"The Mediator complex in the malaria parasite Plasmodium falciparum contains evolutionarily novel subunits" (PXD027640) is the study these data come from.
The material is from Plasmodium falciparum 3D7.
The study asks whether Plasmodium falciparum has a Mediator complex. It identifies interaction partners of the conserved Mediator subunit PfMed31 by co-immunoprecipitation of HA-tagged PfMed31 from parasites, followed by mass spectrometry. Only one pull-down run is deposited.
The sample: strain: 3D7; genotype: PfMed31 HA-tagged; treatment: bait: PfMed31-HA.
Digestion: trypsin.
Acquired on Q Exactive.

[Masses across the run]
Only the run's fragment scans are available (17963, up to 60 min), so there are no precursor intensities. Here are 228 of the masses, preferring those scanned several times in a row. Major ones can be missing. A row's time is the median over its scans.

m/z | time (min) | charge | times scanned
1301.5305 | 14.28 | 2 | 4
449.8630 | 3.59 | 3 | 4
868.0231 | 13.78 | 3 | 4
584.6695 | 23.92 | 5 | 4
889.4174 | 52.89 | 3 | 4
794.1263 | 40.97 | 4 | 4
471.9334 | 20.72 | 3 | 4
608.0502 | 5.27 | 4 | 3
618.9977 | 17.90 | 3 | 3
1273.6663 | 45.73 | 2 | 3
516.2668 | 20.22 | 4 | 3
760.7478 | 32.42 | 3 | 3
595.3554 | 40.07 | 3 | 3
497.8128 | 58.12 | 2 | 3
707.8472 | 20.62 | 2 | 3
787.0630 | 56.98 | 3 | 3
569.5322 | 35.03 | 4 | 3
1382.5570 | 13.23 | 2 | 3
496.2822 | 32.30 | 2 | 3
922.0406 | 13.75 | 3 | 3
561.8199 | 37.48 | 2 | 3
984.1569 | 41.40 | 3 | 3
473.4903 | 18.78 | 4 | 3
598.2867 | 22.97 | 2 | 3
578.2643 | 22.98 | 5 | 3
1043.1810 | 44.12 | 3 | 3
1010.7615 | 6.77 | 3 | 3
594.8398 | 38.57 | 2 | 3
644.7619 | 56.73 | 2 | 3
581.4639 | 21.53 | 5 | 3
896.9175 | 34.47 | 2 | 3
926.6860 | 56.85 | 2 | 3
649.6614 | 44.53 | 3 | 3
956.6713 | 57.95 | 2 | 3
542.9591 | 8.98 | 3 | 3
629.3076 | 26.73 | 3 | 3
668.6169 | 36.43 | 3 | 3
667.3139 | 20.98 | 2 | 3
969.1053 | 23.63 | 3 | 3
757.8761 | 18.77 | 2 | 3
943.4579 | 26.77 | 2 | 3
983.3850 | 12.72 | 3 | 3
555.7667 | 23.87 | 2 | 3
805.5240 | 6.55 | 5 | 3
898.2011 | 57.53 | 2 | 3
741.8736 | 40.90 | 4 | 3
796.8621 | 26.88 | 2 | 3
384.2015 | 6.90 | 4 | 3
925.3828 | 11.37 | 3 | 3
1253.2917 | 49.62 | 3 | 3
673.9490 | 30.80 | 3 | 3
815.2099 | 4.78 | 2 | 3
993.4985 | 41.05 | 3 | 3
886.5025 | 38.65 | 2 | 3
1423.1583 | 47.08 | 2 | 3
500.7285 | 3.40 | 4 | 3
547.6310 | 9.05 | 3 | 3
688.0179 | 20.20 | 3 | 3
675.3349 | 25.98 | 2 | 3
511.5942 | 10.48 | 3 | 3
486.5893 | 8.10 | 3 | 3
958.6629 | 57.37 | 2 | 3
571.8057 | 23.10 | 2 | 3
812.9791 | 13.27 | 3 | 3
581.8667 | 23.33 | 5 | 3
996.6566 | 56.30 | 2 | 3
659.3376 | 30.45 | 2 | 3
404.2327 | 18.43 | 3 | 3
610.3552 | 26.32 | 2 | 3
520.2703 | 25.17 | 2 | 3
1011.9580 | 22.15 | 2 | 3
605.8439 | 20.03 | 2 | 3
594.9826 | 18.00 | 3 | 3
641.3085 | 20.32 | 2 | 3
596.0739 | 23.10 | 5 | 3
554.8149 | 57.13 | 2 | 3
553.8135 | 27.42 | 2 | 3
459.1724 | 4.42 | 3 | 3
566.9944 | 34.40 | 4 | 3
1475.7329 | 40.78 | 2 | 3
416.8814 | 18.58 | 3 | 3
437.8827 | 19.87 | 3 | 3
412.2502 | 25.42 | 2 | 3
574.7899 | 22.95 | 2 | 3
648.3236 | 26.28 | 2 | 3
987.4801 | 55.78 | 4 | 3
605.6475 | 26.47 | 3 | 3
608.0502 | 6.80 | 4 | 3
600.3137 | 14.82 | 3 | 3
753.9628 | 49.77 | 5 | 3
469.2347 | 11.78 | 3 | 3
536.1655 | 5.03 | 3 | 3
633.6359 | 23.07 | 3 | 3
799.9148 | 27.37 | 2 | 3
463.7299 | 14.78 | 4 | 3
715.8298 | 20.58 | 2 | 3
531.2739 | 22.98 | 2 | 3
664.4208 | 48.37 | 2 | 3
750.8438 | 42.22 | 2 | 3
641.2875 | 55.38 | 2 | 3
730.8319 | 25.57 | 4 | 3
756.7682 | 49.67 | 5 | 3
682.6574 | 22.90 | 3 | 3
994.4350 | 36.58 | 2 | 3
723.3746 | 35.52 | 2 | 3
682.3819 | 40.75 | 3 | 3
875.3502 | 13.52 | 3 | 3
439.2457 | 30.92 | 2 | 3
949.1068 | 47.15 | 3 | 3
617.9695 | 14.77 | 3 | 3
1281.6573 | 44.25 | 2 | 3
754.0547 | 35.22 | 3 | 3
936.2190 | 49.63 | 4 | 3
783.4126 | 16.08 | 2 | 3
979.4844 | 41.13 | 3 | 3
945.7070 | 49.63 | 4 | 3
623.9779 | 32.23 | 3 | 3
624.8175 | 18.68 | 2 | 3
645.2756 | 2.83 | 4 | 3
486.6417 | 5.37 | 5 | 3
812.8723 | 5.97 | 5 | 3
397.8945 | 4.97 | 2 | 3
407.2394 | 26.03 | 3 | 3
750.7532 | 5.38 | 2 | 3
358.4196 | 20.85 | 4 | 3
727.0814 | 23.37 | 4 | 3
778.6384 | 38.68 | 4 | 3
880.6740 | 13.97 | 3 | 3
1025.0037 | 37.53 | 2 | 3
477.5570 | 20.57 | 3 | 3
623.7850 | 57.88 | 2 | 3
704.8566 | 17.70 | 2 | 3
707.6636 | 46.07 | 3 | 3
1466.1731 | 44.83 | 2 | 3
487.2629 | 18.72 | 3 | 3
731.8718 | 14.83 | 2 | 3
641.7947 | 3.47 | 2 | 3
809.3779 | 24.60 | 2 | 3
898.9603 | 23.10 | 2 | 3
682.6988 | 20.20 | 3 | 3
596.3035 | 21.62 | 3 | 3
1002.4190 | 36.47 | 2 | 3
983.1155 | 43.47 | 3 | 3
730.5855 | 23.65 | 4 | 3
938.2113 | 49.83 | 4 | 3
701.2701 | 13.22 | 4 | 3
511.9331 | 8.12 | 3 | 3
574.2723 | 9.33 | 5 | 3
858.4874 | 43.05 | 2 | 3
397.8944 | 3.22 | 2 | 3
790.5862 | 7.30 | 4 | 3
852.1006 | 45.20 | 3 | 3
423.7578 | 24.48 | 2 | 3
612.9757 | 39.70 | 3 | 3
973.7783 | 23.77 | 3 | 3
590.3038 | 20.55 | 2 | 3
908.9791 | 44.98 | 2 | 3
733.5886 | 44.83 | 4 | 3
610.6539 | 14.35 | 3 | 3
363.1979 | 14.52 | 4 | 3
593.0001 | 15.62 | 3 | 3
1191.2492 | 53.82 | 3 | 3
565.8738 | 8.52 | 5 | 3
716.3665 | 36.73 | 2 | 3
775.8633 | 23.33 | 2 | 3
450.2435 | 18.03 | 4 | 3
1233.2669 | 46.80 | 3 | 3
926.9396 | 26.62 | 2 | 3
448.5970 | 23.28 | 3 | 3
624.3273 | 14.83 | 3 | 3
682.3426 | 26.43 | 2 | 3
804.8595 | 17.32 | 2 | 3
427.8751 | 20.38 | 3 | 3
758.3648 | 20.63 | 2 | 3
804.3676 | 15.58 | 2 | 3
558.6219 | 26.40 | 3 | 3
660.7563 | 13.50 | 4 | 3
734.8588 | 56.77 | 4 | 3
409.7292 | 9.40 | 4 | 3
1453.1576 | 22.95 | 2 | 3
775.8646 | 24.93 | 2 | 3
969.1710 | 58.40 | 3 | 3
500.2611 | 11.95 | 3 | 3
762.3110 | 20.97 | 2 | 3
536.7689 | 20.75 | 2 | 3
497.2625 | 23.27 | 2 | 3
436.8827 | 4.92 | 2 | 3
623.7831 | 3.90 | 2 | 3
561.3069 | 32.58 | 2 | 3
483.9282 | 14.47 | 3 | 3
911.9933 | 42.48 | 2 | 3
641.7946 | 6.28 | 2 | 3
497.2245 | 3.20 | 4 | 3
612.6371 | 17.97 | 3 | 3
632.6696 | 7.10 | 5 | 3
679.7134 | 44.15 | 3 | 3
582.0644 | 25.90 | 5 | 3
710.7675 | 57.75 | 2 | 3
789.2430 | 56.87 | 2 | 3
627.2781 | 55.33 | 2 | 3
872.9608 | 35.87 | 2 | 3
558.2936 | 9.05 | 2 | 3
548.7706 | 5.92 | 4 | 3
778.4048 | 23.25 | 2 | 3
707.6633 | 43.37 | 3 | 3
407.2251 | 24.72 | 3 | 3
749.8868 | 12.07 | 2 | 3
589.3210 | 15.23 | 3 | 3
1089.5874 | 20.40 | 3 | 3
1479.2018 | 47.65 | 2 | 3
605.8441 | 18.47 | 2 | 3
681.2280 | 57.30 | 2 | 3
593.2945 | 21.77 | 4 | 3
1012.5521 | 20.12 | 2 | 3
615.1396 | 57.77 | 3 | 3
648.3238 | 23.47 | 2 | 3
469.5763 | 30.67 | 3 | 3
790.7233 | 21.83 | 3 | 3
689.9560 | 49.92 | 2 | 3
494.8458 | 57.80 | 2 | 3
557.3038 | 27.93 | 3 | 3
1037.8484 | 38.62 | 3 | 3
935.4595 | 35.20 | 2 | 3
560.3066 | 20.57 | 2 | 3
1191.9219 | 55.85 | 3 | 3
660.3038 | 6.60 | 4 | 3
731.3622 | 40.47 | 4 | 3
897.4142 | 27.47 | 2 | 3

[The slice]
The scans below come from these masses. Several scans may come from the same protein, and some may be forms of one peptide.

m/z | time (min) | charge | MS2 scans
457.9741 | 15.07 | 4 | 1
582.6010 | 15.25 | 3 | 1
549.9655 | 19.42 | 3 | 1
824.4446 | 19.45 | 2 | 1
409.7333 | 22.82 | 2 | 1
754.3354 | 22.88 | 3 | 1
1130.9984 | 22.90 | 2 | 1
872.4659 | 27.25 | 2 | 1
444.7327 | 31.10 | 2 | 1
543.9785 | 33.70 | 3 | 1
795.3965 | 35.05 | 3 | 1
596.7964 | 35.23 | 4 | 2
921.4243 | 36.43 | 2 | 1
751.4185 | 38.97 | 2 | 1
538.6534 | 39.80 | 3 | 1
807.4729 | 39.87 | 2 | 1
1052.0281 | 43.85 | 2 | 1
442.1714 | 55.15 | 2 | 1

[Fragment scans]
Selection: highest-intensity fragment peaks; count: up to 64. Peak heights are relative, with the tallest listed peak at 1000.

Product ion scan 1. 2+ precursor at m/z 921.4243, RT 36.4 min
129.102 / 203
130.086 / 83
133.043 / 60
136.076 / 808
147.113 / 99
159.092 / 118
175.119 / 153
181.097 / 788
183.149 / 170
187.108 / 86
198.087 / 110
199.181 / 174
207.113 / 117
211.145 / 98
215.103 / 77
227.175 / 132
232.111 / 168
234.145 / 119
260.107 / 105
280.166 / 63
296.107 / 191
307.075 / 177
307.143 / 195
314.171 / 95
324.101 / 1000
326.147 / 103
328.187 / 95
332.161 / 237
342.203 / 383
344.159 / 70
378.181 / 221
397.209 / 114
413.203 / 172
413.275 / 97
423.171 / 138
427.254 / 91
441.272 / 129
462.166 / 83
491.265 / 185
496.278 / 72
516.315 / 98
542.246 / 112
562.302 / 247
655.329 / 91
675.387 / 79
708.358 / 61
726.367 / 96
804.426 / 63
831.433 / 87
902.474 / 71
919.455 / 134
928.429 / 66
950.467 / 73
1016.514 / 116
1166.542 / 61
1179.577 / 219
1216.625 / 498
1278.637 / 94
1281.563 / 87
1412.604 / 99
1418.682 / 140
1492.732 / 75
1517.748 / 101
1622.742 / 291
Matched peaks: 147.113 = y1 +K, 307.143 = y2 +C[Carbamidomethyl], 378.181 = y3 +A, 491.265 = y4 +L, 562.302 = y5 +A, 675.387 = y6 +I, 804.426 = y7 +E, 919.455 = y8 +D, 1216.625 = y11 +PTV, 1418.682 = y13 +SD, 1517.748 = y14 +V, 324.101 = b2 +YC[Carbamidomethyl], 423.171 = b3 +V, 129.102 = y1-H2O, 130.086 = y1-NH3, 296.107 = a2, 314.171 = int. EIA, 413.203 = int. DPTV, 427.254 = int. EIAL, 462.166 = int. C[Carbamidomethyl]VSD, 542.246 = int. PTVDE, 655.329 = int. PTVDEI, 133.043 = Imm-C(cam), 136.076 = Imm-Y
Assignment: YC[Carbamidomethyl]VSDPTVDEIALAC[Carbamidomethyl]K via the M+1 peak
Confidence in the match: confident

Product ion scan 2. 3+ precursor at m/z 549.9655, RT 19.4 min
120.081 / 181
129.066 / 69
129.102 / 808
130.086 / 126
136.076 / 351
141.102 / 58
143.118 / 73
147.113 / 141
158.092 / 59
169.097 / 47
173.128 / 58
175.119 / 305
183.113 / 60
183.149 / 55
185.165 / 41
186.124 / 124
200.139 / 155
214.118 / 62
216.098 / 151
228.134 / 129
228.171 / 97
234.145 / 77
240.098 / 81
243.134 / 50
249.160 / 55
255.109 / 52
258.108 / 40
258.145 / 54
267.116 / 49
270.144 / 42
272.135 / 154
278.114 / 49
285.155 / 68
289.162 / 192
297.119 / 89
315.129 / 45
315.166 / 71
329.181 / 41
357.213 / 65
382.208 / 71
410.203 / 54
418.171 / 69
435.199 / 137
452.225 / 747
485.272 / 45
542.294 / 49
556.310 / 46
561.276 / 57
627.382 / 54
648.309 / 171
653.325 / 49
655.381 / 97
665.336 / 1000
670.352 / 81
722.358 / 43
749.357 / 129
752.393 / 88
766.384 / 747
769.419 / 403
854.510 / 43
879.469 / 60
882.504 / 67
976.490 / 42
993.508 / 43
Matched peaks: 175.119 = y1 +R, 289.162 = y2 +N, 452.225 = y3 +Y, 665.336 = y5 +NV, 766.384 = y6 +T, 879.469 = y7 +I, 993.508 = y8 +N, 228.171 = b2 +VK, 357.213 = b3 +E, 485.272 = b4 +Q, 542.294 = b5 +G, 655.381 = b6 +L, 769.419 = b7 +N, 882.504 = b8 +I, 158.092 = y1-NH3, 272.135 = y2-NH3, 435.199 = y3-NH3, 648.309 = y5-NH3, 749.357 = y6-NH3, 976.490 = y8-NH3, 752.393 = b7-NH3, 627.382 = a6, 854.510 = a8, 186.124 = int. NV-CO, 200.139 = int. LN-CO, 214.118 = int. NV, 216.098 = int. TN, 228.134 = int. LN, 240.098 = int. EQ-H2O, 258.108 = int. EQ, 258.145 = int. KE, 278.114 = int. YN, 285.155 = int. GLN, 297.119 = int. EQG-H2O, 315.129 = int. EQG, 315.166 = int. TNV, 329.181 = int. NIT, 136.076 = Imm-Y
Assignment: VKEQGLNITNVYNR
Confidence in the match: confident

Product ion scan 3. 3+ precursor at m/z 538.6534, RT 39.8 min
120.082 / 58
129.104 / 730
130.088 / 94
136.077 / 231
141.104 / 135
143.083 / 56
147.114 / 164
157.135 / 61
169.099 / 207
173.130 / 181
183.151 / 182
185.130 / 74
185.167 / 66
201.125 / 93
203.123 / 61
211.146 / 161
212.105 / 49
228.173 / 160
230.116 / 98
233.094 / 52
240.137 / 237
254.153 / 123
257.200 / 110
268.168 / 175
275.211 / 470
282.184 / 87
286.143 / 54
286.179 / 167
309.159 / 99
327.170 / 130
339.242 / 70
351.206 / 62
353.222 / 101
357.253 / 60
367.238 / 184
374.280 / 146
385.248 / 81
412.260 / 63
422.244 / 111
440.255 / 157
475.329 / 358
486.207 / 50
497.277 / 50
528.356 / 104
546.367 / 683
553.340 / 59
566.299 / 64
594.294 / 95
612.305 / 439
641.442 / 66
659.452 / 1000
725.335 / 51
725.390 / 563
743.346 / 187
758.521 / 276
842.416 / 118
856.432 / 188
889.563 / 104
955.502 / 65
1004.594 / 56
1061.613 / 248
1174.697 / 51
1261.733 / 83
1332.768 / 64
Matched peaks: 147.114 = y1 +K, 275.211 = y2 +K, 374.280 = y3 +V, 475.329 = y4 +T, 546.367 = y5 +A, 659.452 = y6 +L, 758.521 = y7 +V, 889.563 = y8 +M, 1004.594 = y9 +D, 1061.613 = y10 +G, 1174.697 = y11 +L, 1261.733 = y12 +S, 1332.768 = y13 +A, 211.146 = b2 +LP, 282.184 = b3 +A, 353.222 = b4 +A, 440.255 = b5 +S, 553.340 = b6 +L, 725.390 = b8 +GD, 856.432 = b9 +M, 955.502 = b10 +V, 129.104 = y1-H2O, 130.088 = y1-NH3, 257.200 = y2-H2O, 357.253 = y3-NH3, 528.356 = y5-H2O, 641.442 = y6-H2O, 422.244 = b5-H2O, 183.151 = a2, 412.260 = a5, 141.104 = int. PA-CO, 143.083 = int. AA, 157.135 = int. LA-CO, 169.099 = int. PA, 173.130 = int. SL-CO, 185.130 = int. LA, 201.125 = int. SL, 212.105 = int. AAS-H2O, 228.173 = int. VK, 230.116 = int. AAS, 240.137 = int. PAA, 268.168 = int. LAT-H2O, 286.143 = int. LGD, 286.179 = int. LAT, 327.170 = int. PAAS, 385.248 = int. VLAT, 497.277 = int. PAASLG
Assignment: LPAASLGDMVLATVKK
Confidence in the match: probable

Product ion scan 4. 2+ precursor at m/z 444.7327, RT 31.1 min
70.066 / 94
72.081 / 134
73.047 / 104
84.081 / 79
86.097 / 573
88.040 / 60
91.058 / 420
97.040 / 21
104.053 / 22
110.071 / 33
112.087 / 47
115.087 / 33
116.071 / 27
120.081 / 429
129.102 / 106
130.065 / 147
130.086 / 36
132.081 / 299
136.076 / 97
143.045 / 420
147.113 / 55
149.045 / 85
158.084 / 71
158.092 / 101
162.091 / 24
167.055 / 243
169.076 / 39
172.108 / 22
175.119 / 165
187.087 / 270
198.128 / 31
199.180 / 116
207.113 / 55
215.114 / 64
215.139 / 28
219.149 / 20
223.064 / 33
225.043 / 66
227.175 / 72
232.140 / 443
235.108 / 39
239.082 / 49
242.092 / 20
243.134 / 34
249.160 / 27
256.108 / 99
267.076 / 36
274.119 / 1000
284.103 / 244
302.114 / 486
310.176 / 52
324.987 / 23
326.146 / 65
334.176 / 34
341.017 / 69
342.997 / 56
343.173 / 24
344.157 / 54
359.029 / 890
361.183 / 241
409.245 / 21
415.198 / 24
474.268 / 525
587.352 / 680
Matched peaks: 175.119 = y1 +R, 232.140 = y2 +G, 361.183 = y3 +E, 474.268 = y4 +I, 587.352 = y5 +L, 302.114 = b2 +DW, 415.198 = b3 +L, 158.092 = y1-NH3, 215.114 = y2-NH3, 343.173 = y3-H2O, 344.157 = y3-NH3, 284.103 = b2-H2O, 88.040 = a1, 274.119 = a2, 199.180 = int. LI-CO, 215.139 = int. IE-CO, 227.175 = int. LI, 243.134 = int. IE, 86.097 = Imm-L/I, 112.087 = Imm-R-NH3
Assignment: DWLIEGR
Confidence in the match: confident

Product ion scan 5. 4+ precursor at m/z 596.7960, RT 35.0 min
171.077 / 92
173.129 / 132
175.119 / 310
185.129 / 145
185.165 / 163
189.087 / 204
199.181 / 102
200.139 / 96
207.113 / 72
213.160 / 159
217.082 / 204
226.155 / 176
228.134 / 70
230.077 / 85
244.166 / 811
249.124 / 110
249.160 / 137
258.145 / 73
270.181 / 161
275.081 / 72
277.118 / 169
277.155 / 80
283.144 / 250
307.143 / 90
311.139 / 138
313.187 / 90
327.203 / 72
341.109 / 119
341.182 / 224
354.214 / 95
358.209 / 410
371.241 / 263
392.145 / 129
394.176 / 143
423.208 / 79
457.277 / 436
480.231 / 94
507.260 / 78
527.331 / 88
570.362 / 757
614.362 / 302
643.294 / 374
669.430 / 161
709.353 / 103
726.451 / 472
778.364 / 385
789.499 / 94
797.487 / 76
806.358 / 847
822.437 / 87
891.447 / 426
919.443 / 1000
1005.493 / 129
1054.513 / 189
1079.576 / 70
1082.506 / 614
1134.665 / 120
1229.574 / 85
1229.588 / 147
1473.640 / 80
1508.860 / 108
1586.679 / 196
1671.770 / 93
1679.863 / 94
Matched peaks: 244.166 = y2 +PK, 358.209 = y3 +N, 457.277 = y4 +V, 570.362 = y5 +I, 669.430 = y6 +V, 726.451 = y7 +G, 797.487 = y8 +A, 423.208 = b3 +RHE, 480.231 = b4 +G, 643.294 = b5 +Y, 806.358 = b6 +Y, 919.443 = b7 +I, 1082.506 = b8 +Y, 1229.574 = b9 +F, 1473.640 = b11 +ED, 226.155 = y2-H2O, 341.182 = y3-NH3, 778.364 = a6, 891.447 = a7, 1054.513 = a8, 185.165 = int. VI-CO, 213.160 = int. VI, 228.134 = int. AGV, 230.077 = int. DN, 249.124 = int. FE-CO, 249.160 = int. YI-CO, 270.181 = int. GVI, 277.118 = int. FE, 277.155 = int. YI, 283.144 = int. YF-CO, 311.139 = int. YF, 327.203 = int. IVN, 392.145 = int. FED
Assignment: RHEGYYIYFEDNAGVIVNPK
Confidence in the match: confident

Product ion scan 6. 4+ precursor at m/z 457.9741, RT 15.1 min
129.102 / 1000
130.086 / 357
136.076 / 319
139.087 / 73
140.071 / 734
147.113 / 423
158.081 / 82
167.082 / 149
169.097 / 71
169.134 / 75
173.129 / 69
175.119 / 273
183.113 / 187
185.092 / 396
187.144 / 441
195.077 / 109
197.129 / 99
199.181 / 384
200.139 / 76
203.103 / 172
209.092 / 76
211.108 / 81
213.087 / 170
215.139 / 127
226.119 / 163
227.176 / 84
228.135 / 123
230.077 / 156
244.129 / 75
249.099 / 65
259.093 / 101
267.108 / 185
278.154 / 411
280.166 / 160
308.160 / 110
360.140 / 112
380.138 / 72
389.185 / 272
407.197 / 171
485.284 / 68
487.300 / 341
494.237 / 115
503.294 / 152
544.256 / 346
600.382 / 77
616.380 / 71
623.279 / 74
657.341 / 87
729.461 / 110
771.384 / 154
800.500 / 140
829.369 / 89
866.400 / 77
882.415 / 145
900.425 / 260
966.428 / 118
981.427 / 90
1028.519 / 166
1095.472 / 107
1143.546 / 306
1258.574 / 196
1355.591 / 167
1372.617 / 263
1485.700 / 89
Matched peaks: 147.113 = y1 +K, 278.154 = y2 +M, 407.197 = y3 +E, 544.256 = y4 +H, 657.341 = y5 +L, 771.384 = y6 +N, 900.425 = y7 +E, 1028.519 = y8 +K, 1143.546 = y9 +D, 1258.574 = y10 +D, 1372.617 = y11 +N, 1485.700 = y12 +L, 129.102 = y1-H2O, 130.086 = y1-NH3, 389.185 = y3-H2O, 882.415 = y7-H2O, 1355.591 = y11-NH3, 213.087 = b2-H2O, 203.103 = a2, 494.237 = int. ENLH
Assignment: ETLLNDDKENLHEMK
Confidence in the match: confident

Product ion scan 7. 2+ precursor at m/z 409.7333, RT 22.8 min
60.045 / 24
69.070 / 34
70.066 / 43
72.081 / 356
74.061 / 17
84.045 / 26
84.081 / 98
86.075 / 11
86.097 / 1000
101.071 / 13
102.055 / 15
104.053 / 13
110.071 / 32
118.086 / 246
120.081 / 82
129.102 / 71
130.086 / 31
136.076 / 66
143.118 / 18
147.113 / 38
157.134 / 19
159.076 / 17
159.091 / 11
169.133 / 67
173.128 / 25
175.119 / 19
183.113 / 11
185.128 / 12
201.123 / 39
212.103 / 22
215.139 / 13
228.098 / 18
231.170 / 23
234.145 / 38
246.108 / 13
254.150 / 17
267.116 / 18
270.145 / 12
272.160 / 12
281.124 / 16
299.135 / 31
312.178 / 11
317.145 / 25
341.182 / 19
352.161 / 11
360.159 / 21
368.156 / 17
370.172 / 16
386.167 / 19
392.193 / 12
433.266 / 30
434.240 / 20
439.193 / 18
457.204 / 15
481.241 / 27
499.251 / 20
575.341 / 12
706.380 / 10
Matched peaks: 118.086 = y1 +V, 231.170 = y2 +I, 201.123 = b2 +LS, 183.113 = b2-H2O, 270.145 = b3-H2O, 341.182 = b4-H2O, 499.251 = b6-H2O, 173.128 = a2, 157.134 = int. AI-CO, 159.076 = int. SA, 185.128 = int. AI, 228.098 = int. SSA-H2O, 246.108 = int. SSA, 254.150 = int. SAI-H2O, 272.160 = int. SAI, 317.145 = int. SSAA, 60.045 = Imm-S, 72.081 = Imm-V, 86.097 = Imm-L/I
Assignment: LSSAASAIV
Confidence in the match: probable

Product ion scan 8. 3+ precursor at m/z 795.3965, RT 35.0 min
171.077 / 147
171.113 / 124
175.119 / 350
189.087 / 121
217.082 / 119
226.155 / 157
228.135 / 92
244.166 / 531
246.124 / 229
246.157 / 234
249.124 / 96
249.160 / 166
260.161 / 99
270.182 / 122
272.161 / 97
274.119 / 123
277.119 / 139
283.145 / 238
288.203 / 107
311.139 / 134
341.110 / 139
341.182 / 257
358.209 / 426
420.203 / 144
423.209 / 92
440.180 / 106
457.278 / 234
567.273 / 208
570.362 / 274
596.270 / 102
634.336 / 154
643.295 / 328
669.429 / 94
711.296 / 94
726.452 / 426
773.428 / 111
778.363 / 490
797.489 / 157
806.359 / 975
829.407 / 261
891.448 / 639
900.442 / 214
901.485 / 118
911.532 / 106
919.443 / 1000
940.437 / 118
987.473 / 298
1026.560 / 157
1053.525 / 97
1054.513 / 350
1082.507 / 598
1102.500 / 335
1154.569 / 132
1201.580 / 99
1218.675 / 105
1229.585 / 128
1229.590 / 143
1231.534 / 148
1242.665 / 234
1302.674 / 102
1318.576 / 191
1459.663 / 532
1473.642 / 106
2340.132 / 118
The same neutral mass as scan 5, at another charge and at about the same time. Recurring here: that scan's b11, y2, y3, y4, y5, y6, y7 and y8.
Matched peaks: 244.166 = y2 +PK, 358.209 = y3 +N, 457.278 = y4 +V, 570.362 = y5 +I, 669.429 = y6 +V, 726.452 = y7 +G, 797.489 = y8 +A, 911.532 = y9 +N, 1026.560 = y10 +D, 1302.674 = y12 +FE, 423.209 = b3 +RHE, 643.295 = b5 +GY, 806.359 = b6 +Y, 919.443 = b7 +I, 1082.507 = b8 +Y, 1229.585 = b9 +F, 1473.642 = b11 +ED, 226.155 = y2-H2O, 341.182 = y3-NH3, 778.363 = a6, 891.448 = a7, 1054.513 = a8, 1201.580 = a9, 228.135 = int. AGV, 249.124 = int. FE-CO, 270.182 = int. GVI, 277.119 = int. FE, 283.145 = int. YF-CO, 311.139 = int. YF, 440.180 = int. YFE
Assignment: RHEGYYIYFEDNAGVIVNPK
Confidence in the match: confident

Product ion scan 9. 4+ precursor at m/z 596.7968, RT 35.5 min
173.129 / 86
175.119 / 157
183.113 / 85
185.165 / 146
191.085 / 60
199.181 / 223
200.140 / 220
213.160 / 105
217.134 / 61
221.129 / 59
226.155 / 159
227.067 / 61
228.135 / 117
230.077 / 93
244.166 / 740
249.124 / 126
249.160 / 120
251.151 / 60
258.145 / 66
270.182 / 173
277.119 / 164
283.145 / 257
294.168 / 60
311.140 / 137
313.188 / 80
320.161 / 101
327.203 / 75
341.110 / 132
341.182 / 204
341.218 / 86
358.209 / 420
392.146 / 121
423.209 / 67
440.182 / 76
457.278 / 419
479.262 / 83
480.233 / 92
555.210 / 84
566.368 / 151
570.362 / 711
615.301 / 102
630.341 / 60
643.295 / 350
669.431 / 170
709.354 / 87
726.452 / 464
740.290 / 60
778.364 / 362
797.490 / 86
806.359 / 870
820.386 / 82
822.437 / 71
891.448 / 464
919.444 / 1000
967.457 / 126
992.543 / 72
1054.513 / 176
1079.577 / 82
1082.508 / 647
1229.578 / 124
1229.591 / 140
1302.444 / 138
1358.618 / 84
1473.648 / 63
The same precursor as scan 5. Recurring here: that scan's b11, y2, y3, y4, y5, y6, y7 and y8.
Matched peaks: 244.166 = y2 +PK, 358.209 = y3 +N, 457.278 = y4 +V, 570.362 = y5 +I, 669.431 = y6 +V, 726.452 = y7 +G, 797.490 = y8 +A, 294.168 = b2 +RH, 423.209 = b3 +E, 480.233 = b4 +G, 643.295 = b5 +Y, 806.359 = b6 +Y, 919.444 = b7 +I, 1082.508 = b8 +Y, 1229.578 = b9 +F, 1358.618 = b10 +E, 1473.648 = b11 +D, 226.155 = y2-H2O, 341.182 = y3-NH3, 615.301 = a5, 778.364 = a6, 891.448 = a7, 1054.513 = a8, 185.165 = int. VI-CO, 213.160 = int. VI, 228.135 = int. AGV, 230.077 = int. DN, 249.124 = int. FE-CO, 270.182 = int. GVI, 277.119 = int. FE, 283.145 = int. YF-CO, 311.140 = int. YF, 327.203 = int. IVN, 341.218 = int. AGVI, 392.146 = int. FED, 440.182 = int. YFE, 555.210 = int. YFED
Assignment: RHEGYYIYFEDNAGVIVNPK
Confidence in the match: confident

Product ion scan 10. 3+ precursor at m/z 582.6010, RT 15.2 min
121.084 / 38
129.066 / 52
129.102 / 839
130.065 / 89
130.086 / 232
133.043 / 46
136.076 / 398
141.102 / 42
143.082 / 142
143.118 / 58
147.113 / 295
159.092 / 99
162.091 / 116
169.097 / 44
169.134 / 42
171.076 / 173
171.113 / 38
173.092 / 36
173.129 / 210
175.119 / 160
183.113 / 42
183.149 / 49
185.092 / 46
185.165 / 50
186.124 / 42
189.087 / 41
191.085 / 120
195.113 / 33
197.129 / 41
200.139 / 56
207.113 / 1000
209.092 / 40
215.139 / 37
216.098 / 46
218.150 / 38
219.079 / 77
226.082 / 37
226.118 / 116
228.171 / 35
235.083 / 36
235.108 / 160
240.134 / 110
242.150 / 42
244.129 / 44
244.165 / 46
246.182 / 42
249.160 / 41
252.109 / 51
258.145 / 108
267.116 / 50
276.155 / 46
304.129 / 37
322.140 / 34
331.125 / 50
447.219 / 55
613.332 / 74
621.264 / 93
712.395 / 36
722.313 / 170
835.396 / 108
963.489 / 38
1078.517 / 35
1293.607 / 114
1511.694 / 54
Matched peaks: 147.113 = y1 +K, 276.155 = y2 +E, 447.219 = y4 +GN, 621.264 = y5 +C[Propionamide], 722.313 = y6 +T, 835.396 = y7 +I, 963.489 = y8 +K, 1078.517 = y9 +D, 1293.607 = y11 +TN, 1511.694 = y13 +SM, 235.108 = b2 +SF, 322.140 = b3 +S, 129.102 = y1-H2O, 130.086 = y1-NH3, 258.145 = y2-H2O, 304.129 = b3-H2O, 207.113 = a2, 331.125 = int. TND
Assignment: SFSMTNDKITC[Propionamide]GNEK
Confidence in the match: probable

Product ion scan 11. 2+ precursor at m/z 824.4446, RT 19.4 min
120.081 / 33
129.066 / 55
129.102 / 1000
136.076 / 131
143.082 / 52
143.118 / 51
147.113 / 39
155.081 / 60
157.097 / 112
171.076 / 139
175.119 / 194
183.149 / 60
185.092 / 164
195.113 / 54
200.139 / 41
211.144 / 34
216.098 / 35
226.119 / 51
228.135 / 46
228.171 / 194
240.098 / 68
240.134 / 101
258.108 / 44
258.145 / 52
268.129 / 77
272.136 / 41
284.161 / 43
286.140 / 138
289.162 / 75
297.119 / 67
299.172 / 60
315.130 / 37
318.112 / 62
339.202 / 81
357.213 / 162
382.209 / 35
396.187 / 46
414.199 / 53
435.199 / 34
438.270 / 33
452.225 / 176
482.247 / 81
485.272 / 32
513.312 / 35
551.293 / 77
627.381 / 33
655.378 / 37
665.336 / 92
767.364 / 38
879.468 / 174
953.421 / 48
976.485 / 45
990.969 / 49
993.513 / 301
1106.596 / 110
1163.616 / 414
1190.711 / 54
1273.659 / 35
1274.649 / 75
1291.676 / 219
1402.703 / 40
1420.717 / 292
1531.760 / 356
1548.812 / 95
The same neutral mass as scan 2, at another charge and at about the same time. Shared peaks include scan 2's b4, b6, y1, y2, y3, y5, y7 and y8.
Matched peaks: 175.119 = y1 +R, 289.162 = y2 +N, 452.225 = y3 +Y, 551.293 = y4 +V, 665.336 = y5 +N, 879.468 = y7 +IT, 993.513 = y8 +N, 1106.596 = y9 +L, 1163.616 = y10 +G, 1291.676 = y11 +Q, 1420.717 = y12 +E, 1548.812 = y13 +K, 228.171 = b2 +VK, 357.213 = b3 +E, 485.272 = b4 +Q, 655.378 = b6 +GL, 272.136 = y2-NH3, 435.199 = y3-NH3, 976.485 = y8-NH3, 1273.659 = y11-H2O, 1274.649 = y11-NH3, 1402.703 = y12-H2O, 211.144 = b2-NH3, 339.202 = b3-H2O, 627.381 = a6, 200.139 = int. LN-CO, 216.098 = int. TN, 228.135 = int. LN, 240.098 = int. EQ-H2O, 240.134 = int. KE-H2O, 258.108 = int. EQ, 258.145 = int. KE, 297.119 = int. EQG-H2O, 299.172 = int. QGL, 315.130 = int. EQG, 136.076 = Imm-Y
Assignment: VKEQGLNITNVYNR
Confidence in the match: confident

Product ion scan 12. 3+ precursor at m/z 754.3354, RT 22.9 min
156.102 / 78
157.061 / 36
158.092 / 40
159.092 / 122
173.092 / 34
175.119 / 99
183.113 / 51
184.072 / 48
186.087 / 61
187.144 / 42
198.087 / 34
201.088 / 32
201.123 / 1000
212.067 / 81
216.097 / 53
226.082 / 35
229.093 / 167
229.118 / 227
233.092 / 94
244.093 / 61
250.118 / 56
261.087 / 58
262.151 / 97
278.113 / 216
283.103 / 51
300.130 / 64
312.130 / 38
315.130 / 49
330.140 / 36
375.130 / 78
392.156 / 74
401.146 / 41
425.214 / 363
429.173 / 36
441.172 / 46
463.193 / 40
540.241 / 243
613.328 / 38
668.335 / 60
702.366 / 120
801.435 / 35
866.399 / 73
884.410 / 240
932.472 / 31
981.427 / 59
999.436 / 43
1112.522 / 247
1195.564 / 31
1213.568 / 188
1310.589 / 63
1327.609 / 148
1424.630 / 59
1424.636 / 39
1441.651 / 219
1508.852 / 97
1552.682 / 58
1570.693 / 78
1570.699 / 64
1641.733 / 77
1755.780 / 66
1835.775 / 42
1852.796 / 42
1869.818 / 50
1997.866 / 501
Matched peaks: 175.119 = y1 +R, 262.151 = y2 +S, 425.214 = y3 +Y, 540.241 = y4 +D, 668.335 = y5 +K, 884.410 = y7 +ES, 999.436 = y8 +D, 1112.522 = y9 +I, 1213.568 = y10 +T, 1327.609 = y11 +N, 1441.651 = y12 +N, 1570.699 = y13 +E, 1641.733 = y14 +A, 1755.780 = y15 +N, 1869.818 = y16 +N, 229.118 = b2 +DI, 158.092 = y1-NH3, 866.399 = y7-H2O, 981.427 = y8-H2O, 1195.564 = y10-H2O, 1310.589 = y11-NH3, 1424.630 = y12-NH3, 1552.682 = y13-H2O, 1852.796 = y16-NH3, 201.123 = a2, 173.092 = int. AE-CO, 186.087 = int. NA, 198.087 = int. NT-H2O, 201.088 = int. AE, 216.097 = int. NT, 226.082 = int. EN-H2O, 229.093 = int. NN, 244.093 = int. EN, 250.118 = int. YN-CO, 278.113 = int. YN, 300.130 = int. NNA, 312.130 = int. NNT-H2O, 315.130 = int. NAE, 330.140 = int. NNT, 392.156 = int. YNN, 429.173 = int. NNAE, 463.193 = int. YNNA
Assignment: DIYNNAENNTIDESKDYSR
Confidence in the match: confident

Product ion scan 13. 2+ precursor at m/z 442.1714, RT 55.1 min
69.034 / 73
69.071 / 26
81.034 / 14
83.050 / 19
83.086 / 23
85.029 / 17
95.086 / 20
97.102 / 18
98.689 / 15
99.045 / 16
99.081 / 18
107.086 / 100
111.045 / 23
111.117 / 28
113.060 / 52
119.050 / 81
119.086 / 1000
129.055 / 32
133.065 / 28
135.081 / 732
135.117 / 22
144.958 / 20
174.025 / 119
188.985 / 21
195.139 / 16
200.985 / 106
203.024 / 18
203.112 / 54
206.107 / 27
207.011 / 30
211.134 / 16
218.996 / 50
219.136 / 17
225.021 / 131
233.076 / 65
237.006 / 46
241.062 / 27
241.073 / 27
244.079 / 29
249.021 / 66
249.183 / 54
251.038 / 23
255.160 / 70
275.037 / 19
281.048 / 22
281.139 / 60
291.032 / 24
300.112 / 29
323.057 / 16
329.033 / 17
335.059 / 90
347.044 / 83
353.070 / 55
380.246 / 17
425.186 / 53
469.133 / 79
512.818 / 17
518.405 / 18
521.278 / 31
Matched peaks: none made
Assignment: unknown

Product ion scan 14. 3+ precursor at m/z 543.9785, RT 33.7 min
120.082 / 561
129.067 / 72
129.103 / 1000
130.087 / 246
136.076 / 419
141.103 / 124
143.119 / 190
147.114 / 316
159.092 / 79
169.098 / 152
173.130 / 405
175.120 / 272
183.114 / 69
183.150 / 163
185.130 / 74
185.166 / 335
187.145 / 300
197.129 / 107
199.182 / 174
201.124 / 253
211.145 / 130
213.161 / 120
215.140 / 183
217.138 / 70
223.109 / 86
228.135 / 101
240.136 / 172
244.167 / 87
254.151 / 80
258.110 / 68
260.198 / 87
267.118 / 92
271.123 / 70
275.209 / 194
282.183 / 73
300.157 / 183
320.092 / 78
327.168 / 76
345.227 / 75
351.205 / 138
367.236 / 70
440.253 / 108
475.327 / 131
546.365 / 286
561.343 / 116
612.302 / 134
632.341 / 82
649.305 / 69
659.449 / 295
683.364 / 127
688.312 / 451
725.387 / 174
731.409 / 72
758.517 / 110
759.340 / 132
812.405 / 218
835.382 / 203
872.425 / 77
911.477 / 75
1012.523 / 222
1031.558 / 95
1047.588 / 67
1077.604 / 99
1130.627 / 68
Relative to scan 3, this peptide measures about 15.98 Da heavier. Shared peaks include that scan's b5, b8, y1, y2, y4, y5, y6 and y7. Moved by the same mass: that scan's b9 to 872.425, y10 to 1077.604.
Matched peaks: 147.114 = y1 +K, 275.209 = y2 +K, 475.327 = y4 +TV, 546.365 = y5 +A, 659.449 = y6 +L, 758.517 = y7 +V, 1077.604 = y10 +GDM[Oxidation], 211.145 = b2 +LP, 282.183 = b3 +A, 440.253 = b5 +AS, 725.387 = b8 +LGD, 872.425 = b9 +M[Oxidation], 129.103 = y1-H2O, 130.087 = y1-NH3, 183.150 = a2, 240.136 = int. PAA, 320.092 = int. GDM[Oxidation], 327.168 = int. PAAS
Assignment: LPAASLGDM[Oxidation]VLATVKK
Confidence in the match: confident

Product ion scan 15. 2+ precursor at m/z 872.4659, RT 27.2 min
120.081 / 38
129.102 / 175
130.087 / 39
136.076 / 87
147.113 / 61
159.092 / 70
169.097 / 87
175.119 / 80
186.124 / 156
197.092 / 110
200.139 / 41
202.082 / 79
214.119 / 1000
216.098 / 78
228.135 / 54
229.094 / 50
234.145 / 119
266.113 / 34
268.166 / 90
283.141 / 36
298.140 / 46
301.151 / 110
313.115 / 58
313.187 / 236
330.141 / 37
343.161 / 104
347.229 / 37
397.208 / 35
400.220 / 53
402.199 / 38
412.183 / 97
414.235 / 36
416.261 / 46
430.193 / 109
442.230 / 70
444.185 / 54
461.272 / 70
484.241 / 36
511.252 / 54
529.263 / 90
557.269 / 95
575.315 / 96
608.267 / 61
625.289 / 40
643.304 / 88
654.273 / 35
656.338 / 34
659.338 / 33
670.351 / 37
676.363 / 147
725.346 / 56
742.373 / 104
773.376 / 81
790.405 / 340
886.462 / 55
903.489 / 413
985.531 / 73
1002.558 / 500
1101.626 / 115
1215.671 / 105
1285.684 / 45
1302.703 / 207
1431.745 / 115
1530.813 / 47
Matched peaks: 147.113 = y1 +K, 234.145 = y2 +S, 347.229 = y3 +L, 461.272 = y4 +N, 575.315 = y5 +N, 676.363 = y6 +T, 790.405 = y7 +N, 903.489 = y8 +I, 1002.558 = y9 +V, 1101.626 = y10 +V, 1215.671 = y11 +N, 1302.703 = y12 +S, 1431.745 = y13 +E, 1530.813 = y14 +V, 214.119 = b2 +VN, 313.187 = b3 +V, 442.230 = b4 +E, 529.263 = b5 +S, 643.304 = b6 +N, 742.373 = b7 +V, 129.102 = y1-H2O, 130.087 = y1-NH3, 659.338 = y6-NH3, 773.376 = y7-NH3, 886.462 = y8-NH3, 985.531 = y9-NH3, 1285.684 = y12-NH3, 197.092 = b2-NH3, 511.252 = b5-H2O, 625.289 = b6-H2O, 725.346 = b7-NH3, 186.124 = a2, 414.235 = a4, 200.139 = int. IN-CO, 202.082 = int. SN, 216.098 = int. NT, 228.135 = int. IN, 229.094 = int. NN, 283.141 = int. SNV-H2O, 301.151 = int. SNV, 330.141 = int. NTN, 343.161 = int. NVE, 400.220 = int. SNVV, 430.193 = int. NVES, 444.185 = int. NTNN
Assignment: VNVESNVVINTNNLSK
Confidence in the match: confident

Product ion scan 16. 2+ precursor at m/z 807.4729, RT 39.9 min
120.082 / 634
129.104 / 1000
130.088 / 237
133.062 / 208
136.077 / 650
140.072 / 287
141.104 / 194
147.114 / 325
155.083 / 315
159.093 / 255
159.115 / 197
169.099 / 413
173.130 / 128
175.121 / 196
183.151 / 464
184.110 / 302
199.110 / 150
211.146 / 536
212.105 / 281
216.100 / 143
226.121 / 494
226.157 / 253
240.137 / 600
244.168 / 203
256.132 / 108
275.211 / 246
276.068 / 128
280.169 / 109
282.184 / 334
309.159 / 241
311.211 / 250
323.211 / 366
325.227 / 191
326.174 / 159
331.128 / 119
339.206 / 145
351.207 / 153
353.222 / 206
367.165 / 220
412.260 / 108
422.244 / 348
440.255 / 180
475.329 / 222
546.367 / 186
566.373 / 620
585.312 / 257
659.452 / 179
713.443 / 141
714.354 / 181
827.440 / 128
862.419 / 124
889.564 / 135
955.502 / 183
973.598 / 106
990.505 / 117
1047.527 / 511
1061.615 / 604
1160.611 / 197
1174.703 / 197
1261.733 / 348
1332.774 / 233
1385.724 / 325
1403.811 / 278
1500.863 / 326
The same neutral mass as scan 3, in a different charge state and at about the same time. Shared peaks include that scan's y4, y5, y6, y8, y10, y11, y12 and y13.
Matched peaks: 147.114 = y1 +K, 275.211 = y2 +K, 475.329 = y4 +TV, 546.367 = y5 +A, 659.452 = y6 +L, 889.564 = y8 +MV, 1061.615 = y10 +GD, 1174.703 = y11 +L, 1261.733 = y12 +S, 1332.774 = y13 +A, 1403.811 = y14 +A, 1500.863 = y15 +P, 211.146 = b2 +LP, 282.184 = b3 +A, 353.222 = b4 +A, 440.255 = b5 +S, 955.502 = b10, 129.104 = y1-H2O, 130.088 = y1-NH3, 422.244 = b5-H2O, 183.151 = a2, 325.227 = a4, 412.260 = a5, 240.137 = int. PAA
Assignment: LPAASLGDMVLATVKK
Confidence in the match: probable

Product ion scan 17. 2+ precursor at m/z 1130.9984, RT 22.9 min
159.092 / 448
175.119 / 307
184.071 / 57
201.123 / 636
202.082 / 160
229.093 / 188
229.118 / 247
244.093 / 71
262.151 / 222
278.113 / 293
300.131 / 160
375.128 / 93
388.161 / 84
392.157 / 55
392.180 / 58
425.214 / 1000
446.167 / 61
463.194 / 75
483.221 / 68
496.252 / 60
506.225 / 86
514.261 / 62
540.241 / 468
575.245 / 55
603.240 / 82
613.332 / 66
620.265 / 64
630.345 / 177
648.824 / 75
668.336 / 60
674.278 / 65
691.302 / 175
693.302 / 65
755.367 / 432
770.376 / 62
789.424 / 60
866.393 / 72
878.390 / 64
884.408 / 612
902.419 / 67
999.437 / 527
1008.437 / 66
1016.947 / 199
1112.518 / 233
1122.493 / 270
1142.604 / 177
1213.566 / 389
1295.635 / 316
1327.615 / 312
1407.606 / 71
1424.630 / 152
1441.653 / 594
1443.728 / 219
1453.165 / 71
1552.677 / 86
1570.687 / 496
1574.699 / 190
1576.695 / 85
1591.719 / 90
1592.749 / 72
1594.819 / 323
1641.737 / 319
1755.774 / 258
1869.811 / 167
The same neutral mass as scan 12, in a different charge state and at about the same time. Shared peaks include that scan's y9, y10, y11, y12, y13, y14, y15 and y16.
Matched peaks: 175.119 = y1 +R, 262.151 = y2 +S, 425.214 = y3 +Y, 540.241 = y4 +D, 668.336 = y5 +K, 755.367 = y6 +S, 884.408 = y7 +E, 999.437 = y8 +D, 1112.518 = y9 +I, 1213.566 = y10 +T, 1327.615 = y11 +N, 1441.653 = y12 +N, 1570.687 = y13 +E, 1641.737 = y14 +A, 1755.774 = y15 +N, 878.390 = y15++, 1869.811 = y16 +N, 1016.947 = y17++ +Y, 229.118 = b2 +DI, 392.180 = b3 +Y, 506.225 = b4 +N, 620.265 = b5 +N, 691.302 = b6 +A, 866.393 = y7-H2O, 1424.630 = y12-NH3, 1552.677 = y13-H2O, 1008.437 = y17-NH3++, 603.240 = b5-NH3, 674.278 = b6-NH3, 201.123 = a2, 1122.493 = p-NH3++, 229.093 = int. NN, 244.093 = int. EN, 278.113 = int. YN, 300.131 = int. NNA, 392.157 = int. YNN, 463.194 = int. YNNA
Assignment: DIYNNAENNTIDESKDYSR
Confidence in the match: confident

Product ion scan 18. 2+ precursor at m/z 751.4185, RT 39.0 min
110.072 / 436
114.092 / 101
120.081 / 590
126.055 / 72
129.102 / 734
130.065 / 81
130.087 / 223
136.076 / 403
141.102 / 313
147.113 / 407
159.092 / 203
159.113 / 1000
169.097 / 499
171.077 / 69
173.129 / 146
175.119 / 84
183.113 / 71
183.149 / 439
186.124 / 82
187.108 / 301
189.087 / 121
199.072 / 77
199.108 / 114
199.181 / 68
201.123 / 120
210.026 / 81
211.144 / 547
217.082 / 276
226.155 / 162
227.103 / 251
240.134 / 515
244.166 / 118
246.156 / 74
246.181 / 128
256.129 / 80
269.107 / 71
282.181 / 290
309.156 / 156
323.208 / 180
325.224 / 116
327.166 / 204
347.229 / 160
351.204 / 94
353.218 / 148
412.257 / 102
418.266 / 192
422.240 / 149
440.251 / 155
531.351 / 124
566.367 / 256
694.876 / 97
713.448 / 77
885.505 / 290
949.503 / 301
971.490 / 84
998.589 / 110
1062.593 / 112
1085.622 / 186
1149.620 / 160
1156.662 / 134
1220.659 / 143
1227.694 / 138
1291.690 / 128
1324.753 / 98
Against scan 14, the neutral mass is about 128.09 Da lighter. Recurring here: that scan's b2, b3, b5 and y1. Moved by the same mass: that scan's y4 to 347.229 (y3 here), y5 to 418.266 (y4 here), y6 to 531.351 (y5 here), y10 to 949.503 (y9 here).
Matched peaks: 147.113 = y1 +K, 246.181 = y2 +V, 347.229 = y3 +T, 418.266 = y4 +A, 531.351 = y5 +L, 949.503 = y9, 1062.593 = y10 +L, 1149.620 = y11 +S, 1220.659 = y12 +A, 1291.690 = y13 +A, 694.876 = y14++ +P, 211.144 = b2 +LP, 282.181 = b3 +A, 353.218 = b4 +A, 440.251 = b5 +S, 971.490 = b10, 129.102 = y1-H2O, 130.087 = y1-NH3, 885.505 = y9-CH4SO, 998.589 = y10-CH4SO, 1085.622 = y11-CH4SO, 1156.662 = y12-CH4SO, 1227.694 = y13-CH4SO, 1324.753 = y14-CH4SO, 422.240 = b5-H2O, 183.149 = a2, 325.224 = a4, 412.257 = a5, 240.134 = int. PAA, 327.166 = int. PAAS
Assignment: LPAASLGDM[Oxidation]VLATVK
Confidence in the match: confident

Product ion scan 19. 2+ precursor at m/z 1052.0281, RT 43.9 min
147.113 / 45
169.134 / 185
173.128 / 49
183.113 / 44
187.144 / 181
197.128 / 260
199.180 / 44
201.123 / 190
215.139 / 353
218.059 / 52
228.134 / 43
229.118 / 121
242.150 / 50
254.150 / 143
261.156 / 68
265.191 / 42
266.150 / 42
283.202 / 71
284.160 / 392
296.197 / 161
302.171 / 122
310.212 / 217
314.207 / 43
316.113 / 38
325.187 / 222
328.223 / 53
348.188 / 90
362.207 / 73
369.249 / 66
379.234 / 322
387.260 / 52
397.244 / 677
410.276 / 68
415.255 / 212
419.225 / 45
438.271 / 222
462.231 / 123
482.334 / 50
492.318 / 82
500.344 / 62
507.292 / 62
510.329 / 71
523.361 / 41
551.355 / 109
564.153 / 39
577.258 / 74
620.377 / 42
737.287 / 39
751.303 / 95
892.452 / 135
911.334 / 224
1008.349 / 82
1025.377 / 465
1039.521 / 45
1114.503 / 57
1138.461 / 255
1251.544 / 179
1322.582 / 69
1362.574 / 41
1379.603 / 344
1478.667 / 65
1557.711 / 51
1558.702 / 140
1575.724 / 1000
Matched peaks: 147.113 = y1 +K, 261.156 = y3 +GG, 348.188 = y4 +S, 462.231 = y5 +N, 577.258 = y6 +D, 751.303 = y7 +C[Propionamide], 911.334 = y8 +C[Carbamidomethyl], 1025.377 = y9 +N, 1138.461 = y10 +I, 1251.544 = y11 +L, 1322.582 = y12 +A, 1379.603 = y13 +G, 1478.667 = y14 +V, 1575.724 = y15 +P, 215.139 = b2 +IT, 328.223 = b3 +L, 415.255 = b4 +S, 1008.349 = y9-NH3, 1362.574 = y13-NH3, 1557.711 = y15-H2O, 1558.702 = y15-NH3, 197.128 = b2-H2O, 310.212 = b3-H2O, 397.244 = b4-H2O, 510.329 = b5-H2O, 187.144 = a2, 387.260 = a4, 173.128 = int. LS-CO, 183.113 = int. LS-H2O, 201.123 = int. LS, 228.134 = int. IN, 242.150 = int. GAL, 254.150 = int. PVG, 284.160 = int. TLS-H2O, 296.197 = int. LSL-H2O, 302.171 = int. TLS, 314.207 = int. LSL, 325.187 = int. PVGA, 438.271 = int. PVGAL, 551.355 = int. PVGALI, 564.153 = int. NC[Carbamidomethyl]C[Propionamide]D
Assignment: ITLSLPVGALINC[Carbamidomethyl]C[Propionamide]DNSGGK
Confidence in the match: probable

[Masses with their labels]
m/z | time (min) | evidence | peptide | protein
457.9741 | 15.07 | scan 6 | ETLLNDDKENLHEMK | Diacylglycerol kinase (Q8IKC5)
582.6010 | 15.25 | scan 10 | SFSMTNDKITC[Propionamide]GNEK | Diacylglycerol kinase (Q8IKC5)
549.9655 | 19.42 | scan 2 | VKEQGLNITNVYNR | Signal recognition particle subunit SRP19 (Q8I5P4)
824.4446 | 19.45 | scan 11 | VKEQGLNITNVYNR | Signal recognition particle subunit SRP19 (Q8I5P4)
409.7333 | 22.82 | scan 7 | LSSAASAIV | 60S ribosomal protein L23, putative (Q8IE09)
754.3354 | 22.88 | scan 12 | DIYNNAENNTIDESKDYSR | Signal recognition particle subunit SRP19 (Q8I5P4)
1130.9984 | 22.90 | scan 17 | DIYNNAENNTIDESKDYSR | Signal recognition particle subunit SRP19 (Q8I5P4)
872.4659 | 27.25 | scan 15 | VNVESNVVINTNNLSK | Signal recognition particle subunit SRP19 (Q8I5P4)
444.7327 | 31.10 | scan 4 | DWLIEGR | Signal recognition particle subunit SRP19 (Q8I5P4)
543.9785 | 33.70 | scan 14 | LPAASLGDM[Oxidation]VLATVKK | 60S ribosomal protein L23, putative (Q8IE09)
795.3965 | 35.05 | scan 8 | RHEGYYIYFEDNAGVIVNPK | 60S ribosomal protein L23, putative (Q8IE09)
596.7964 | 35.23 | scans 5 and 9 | RHEGYYIYFEDNAGVIVNPK | 60S ribosomal protein L23, putative (Q8IE09)
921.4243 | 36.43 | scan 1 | YC[Carbamidomethyl]VSDPTVDEIALAC[Carbamidomethyl]K via the M+1 peak | Signal recognition particle subunit SRP19 (Q8I5P4)
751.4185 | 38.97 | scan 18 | LPAASLGDM[Oxidation]VLATVK | 60S ribosomal protein L23, putative (Q8IE09)
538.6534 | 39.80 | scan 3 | LPAASLGDMVLATVKK | 60S ribosomal protein L23, putative (Q8IE09)
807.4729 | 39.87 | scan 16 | LPAASLGDMVLATVKK | 60S ribosomal protein L23, putative (Q8IE09)
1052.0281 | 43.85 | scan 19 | ITLSLPVGALINC[Carbamidomethyl]C[Propionamide]DNSGGK | 60S ribosomal protein L23, putative (Q8IE09)
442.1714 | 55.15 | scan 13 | no label | -

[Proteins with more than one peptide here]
- Scans 1, 2, 4, 11, 12, 15 and 17: 5 peptides of Signal recognition particle subunit SRP19 (PF3D7_1216300, Q8I5P4). These scans cover residues 2-34, 59-74, 91-97 and 128-143 of its 152 residues.
- Scans 3, 5, 7, 8, 9, 14, 16, 18 and 19: 5 peptides of 60S ribosomal protein L23, putative (PF3D7_1331800, Q8IE09). These scans cover residues 15-34, 51-66, 89-108 and 131-139 of its 139 residues.
- Scans 6 and 10: 2 peptides of Diacylglycerol kinase (PF3D7_1471400, Q8IKC5). These scans cover residues 81-95 and 252-266 of its 499 residues.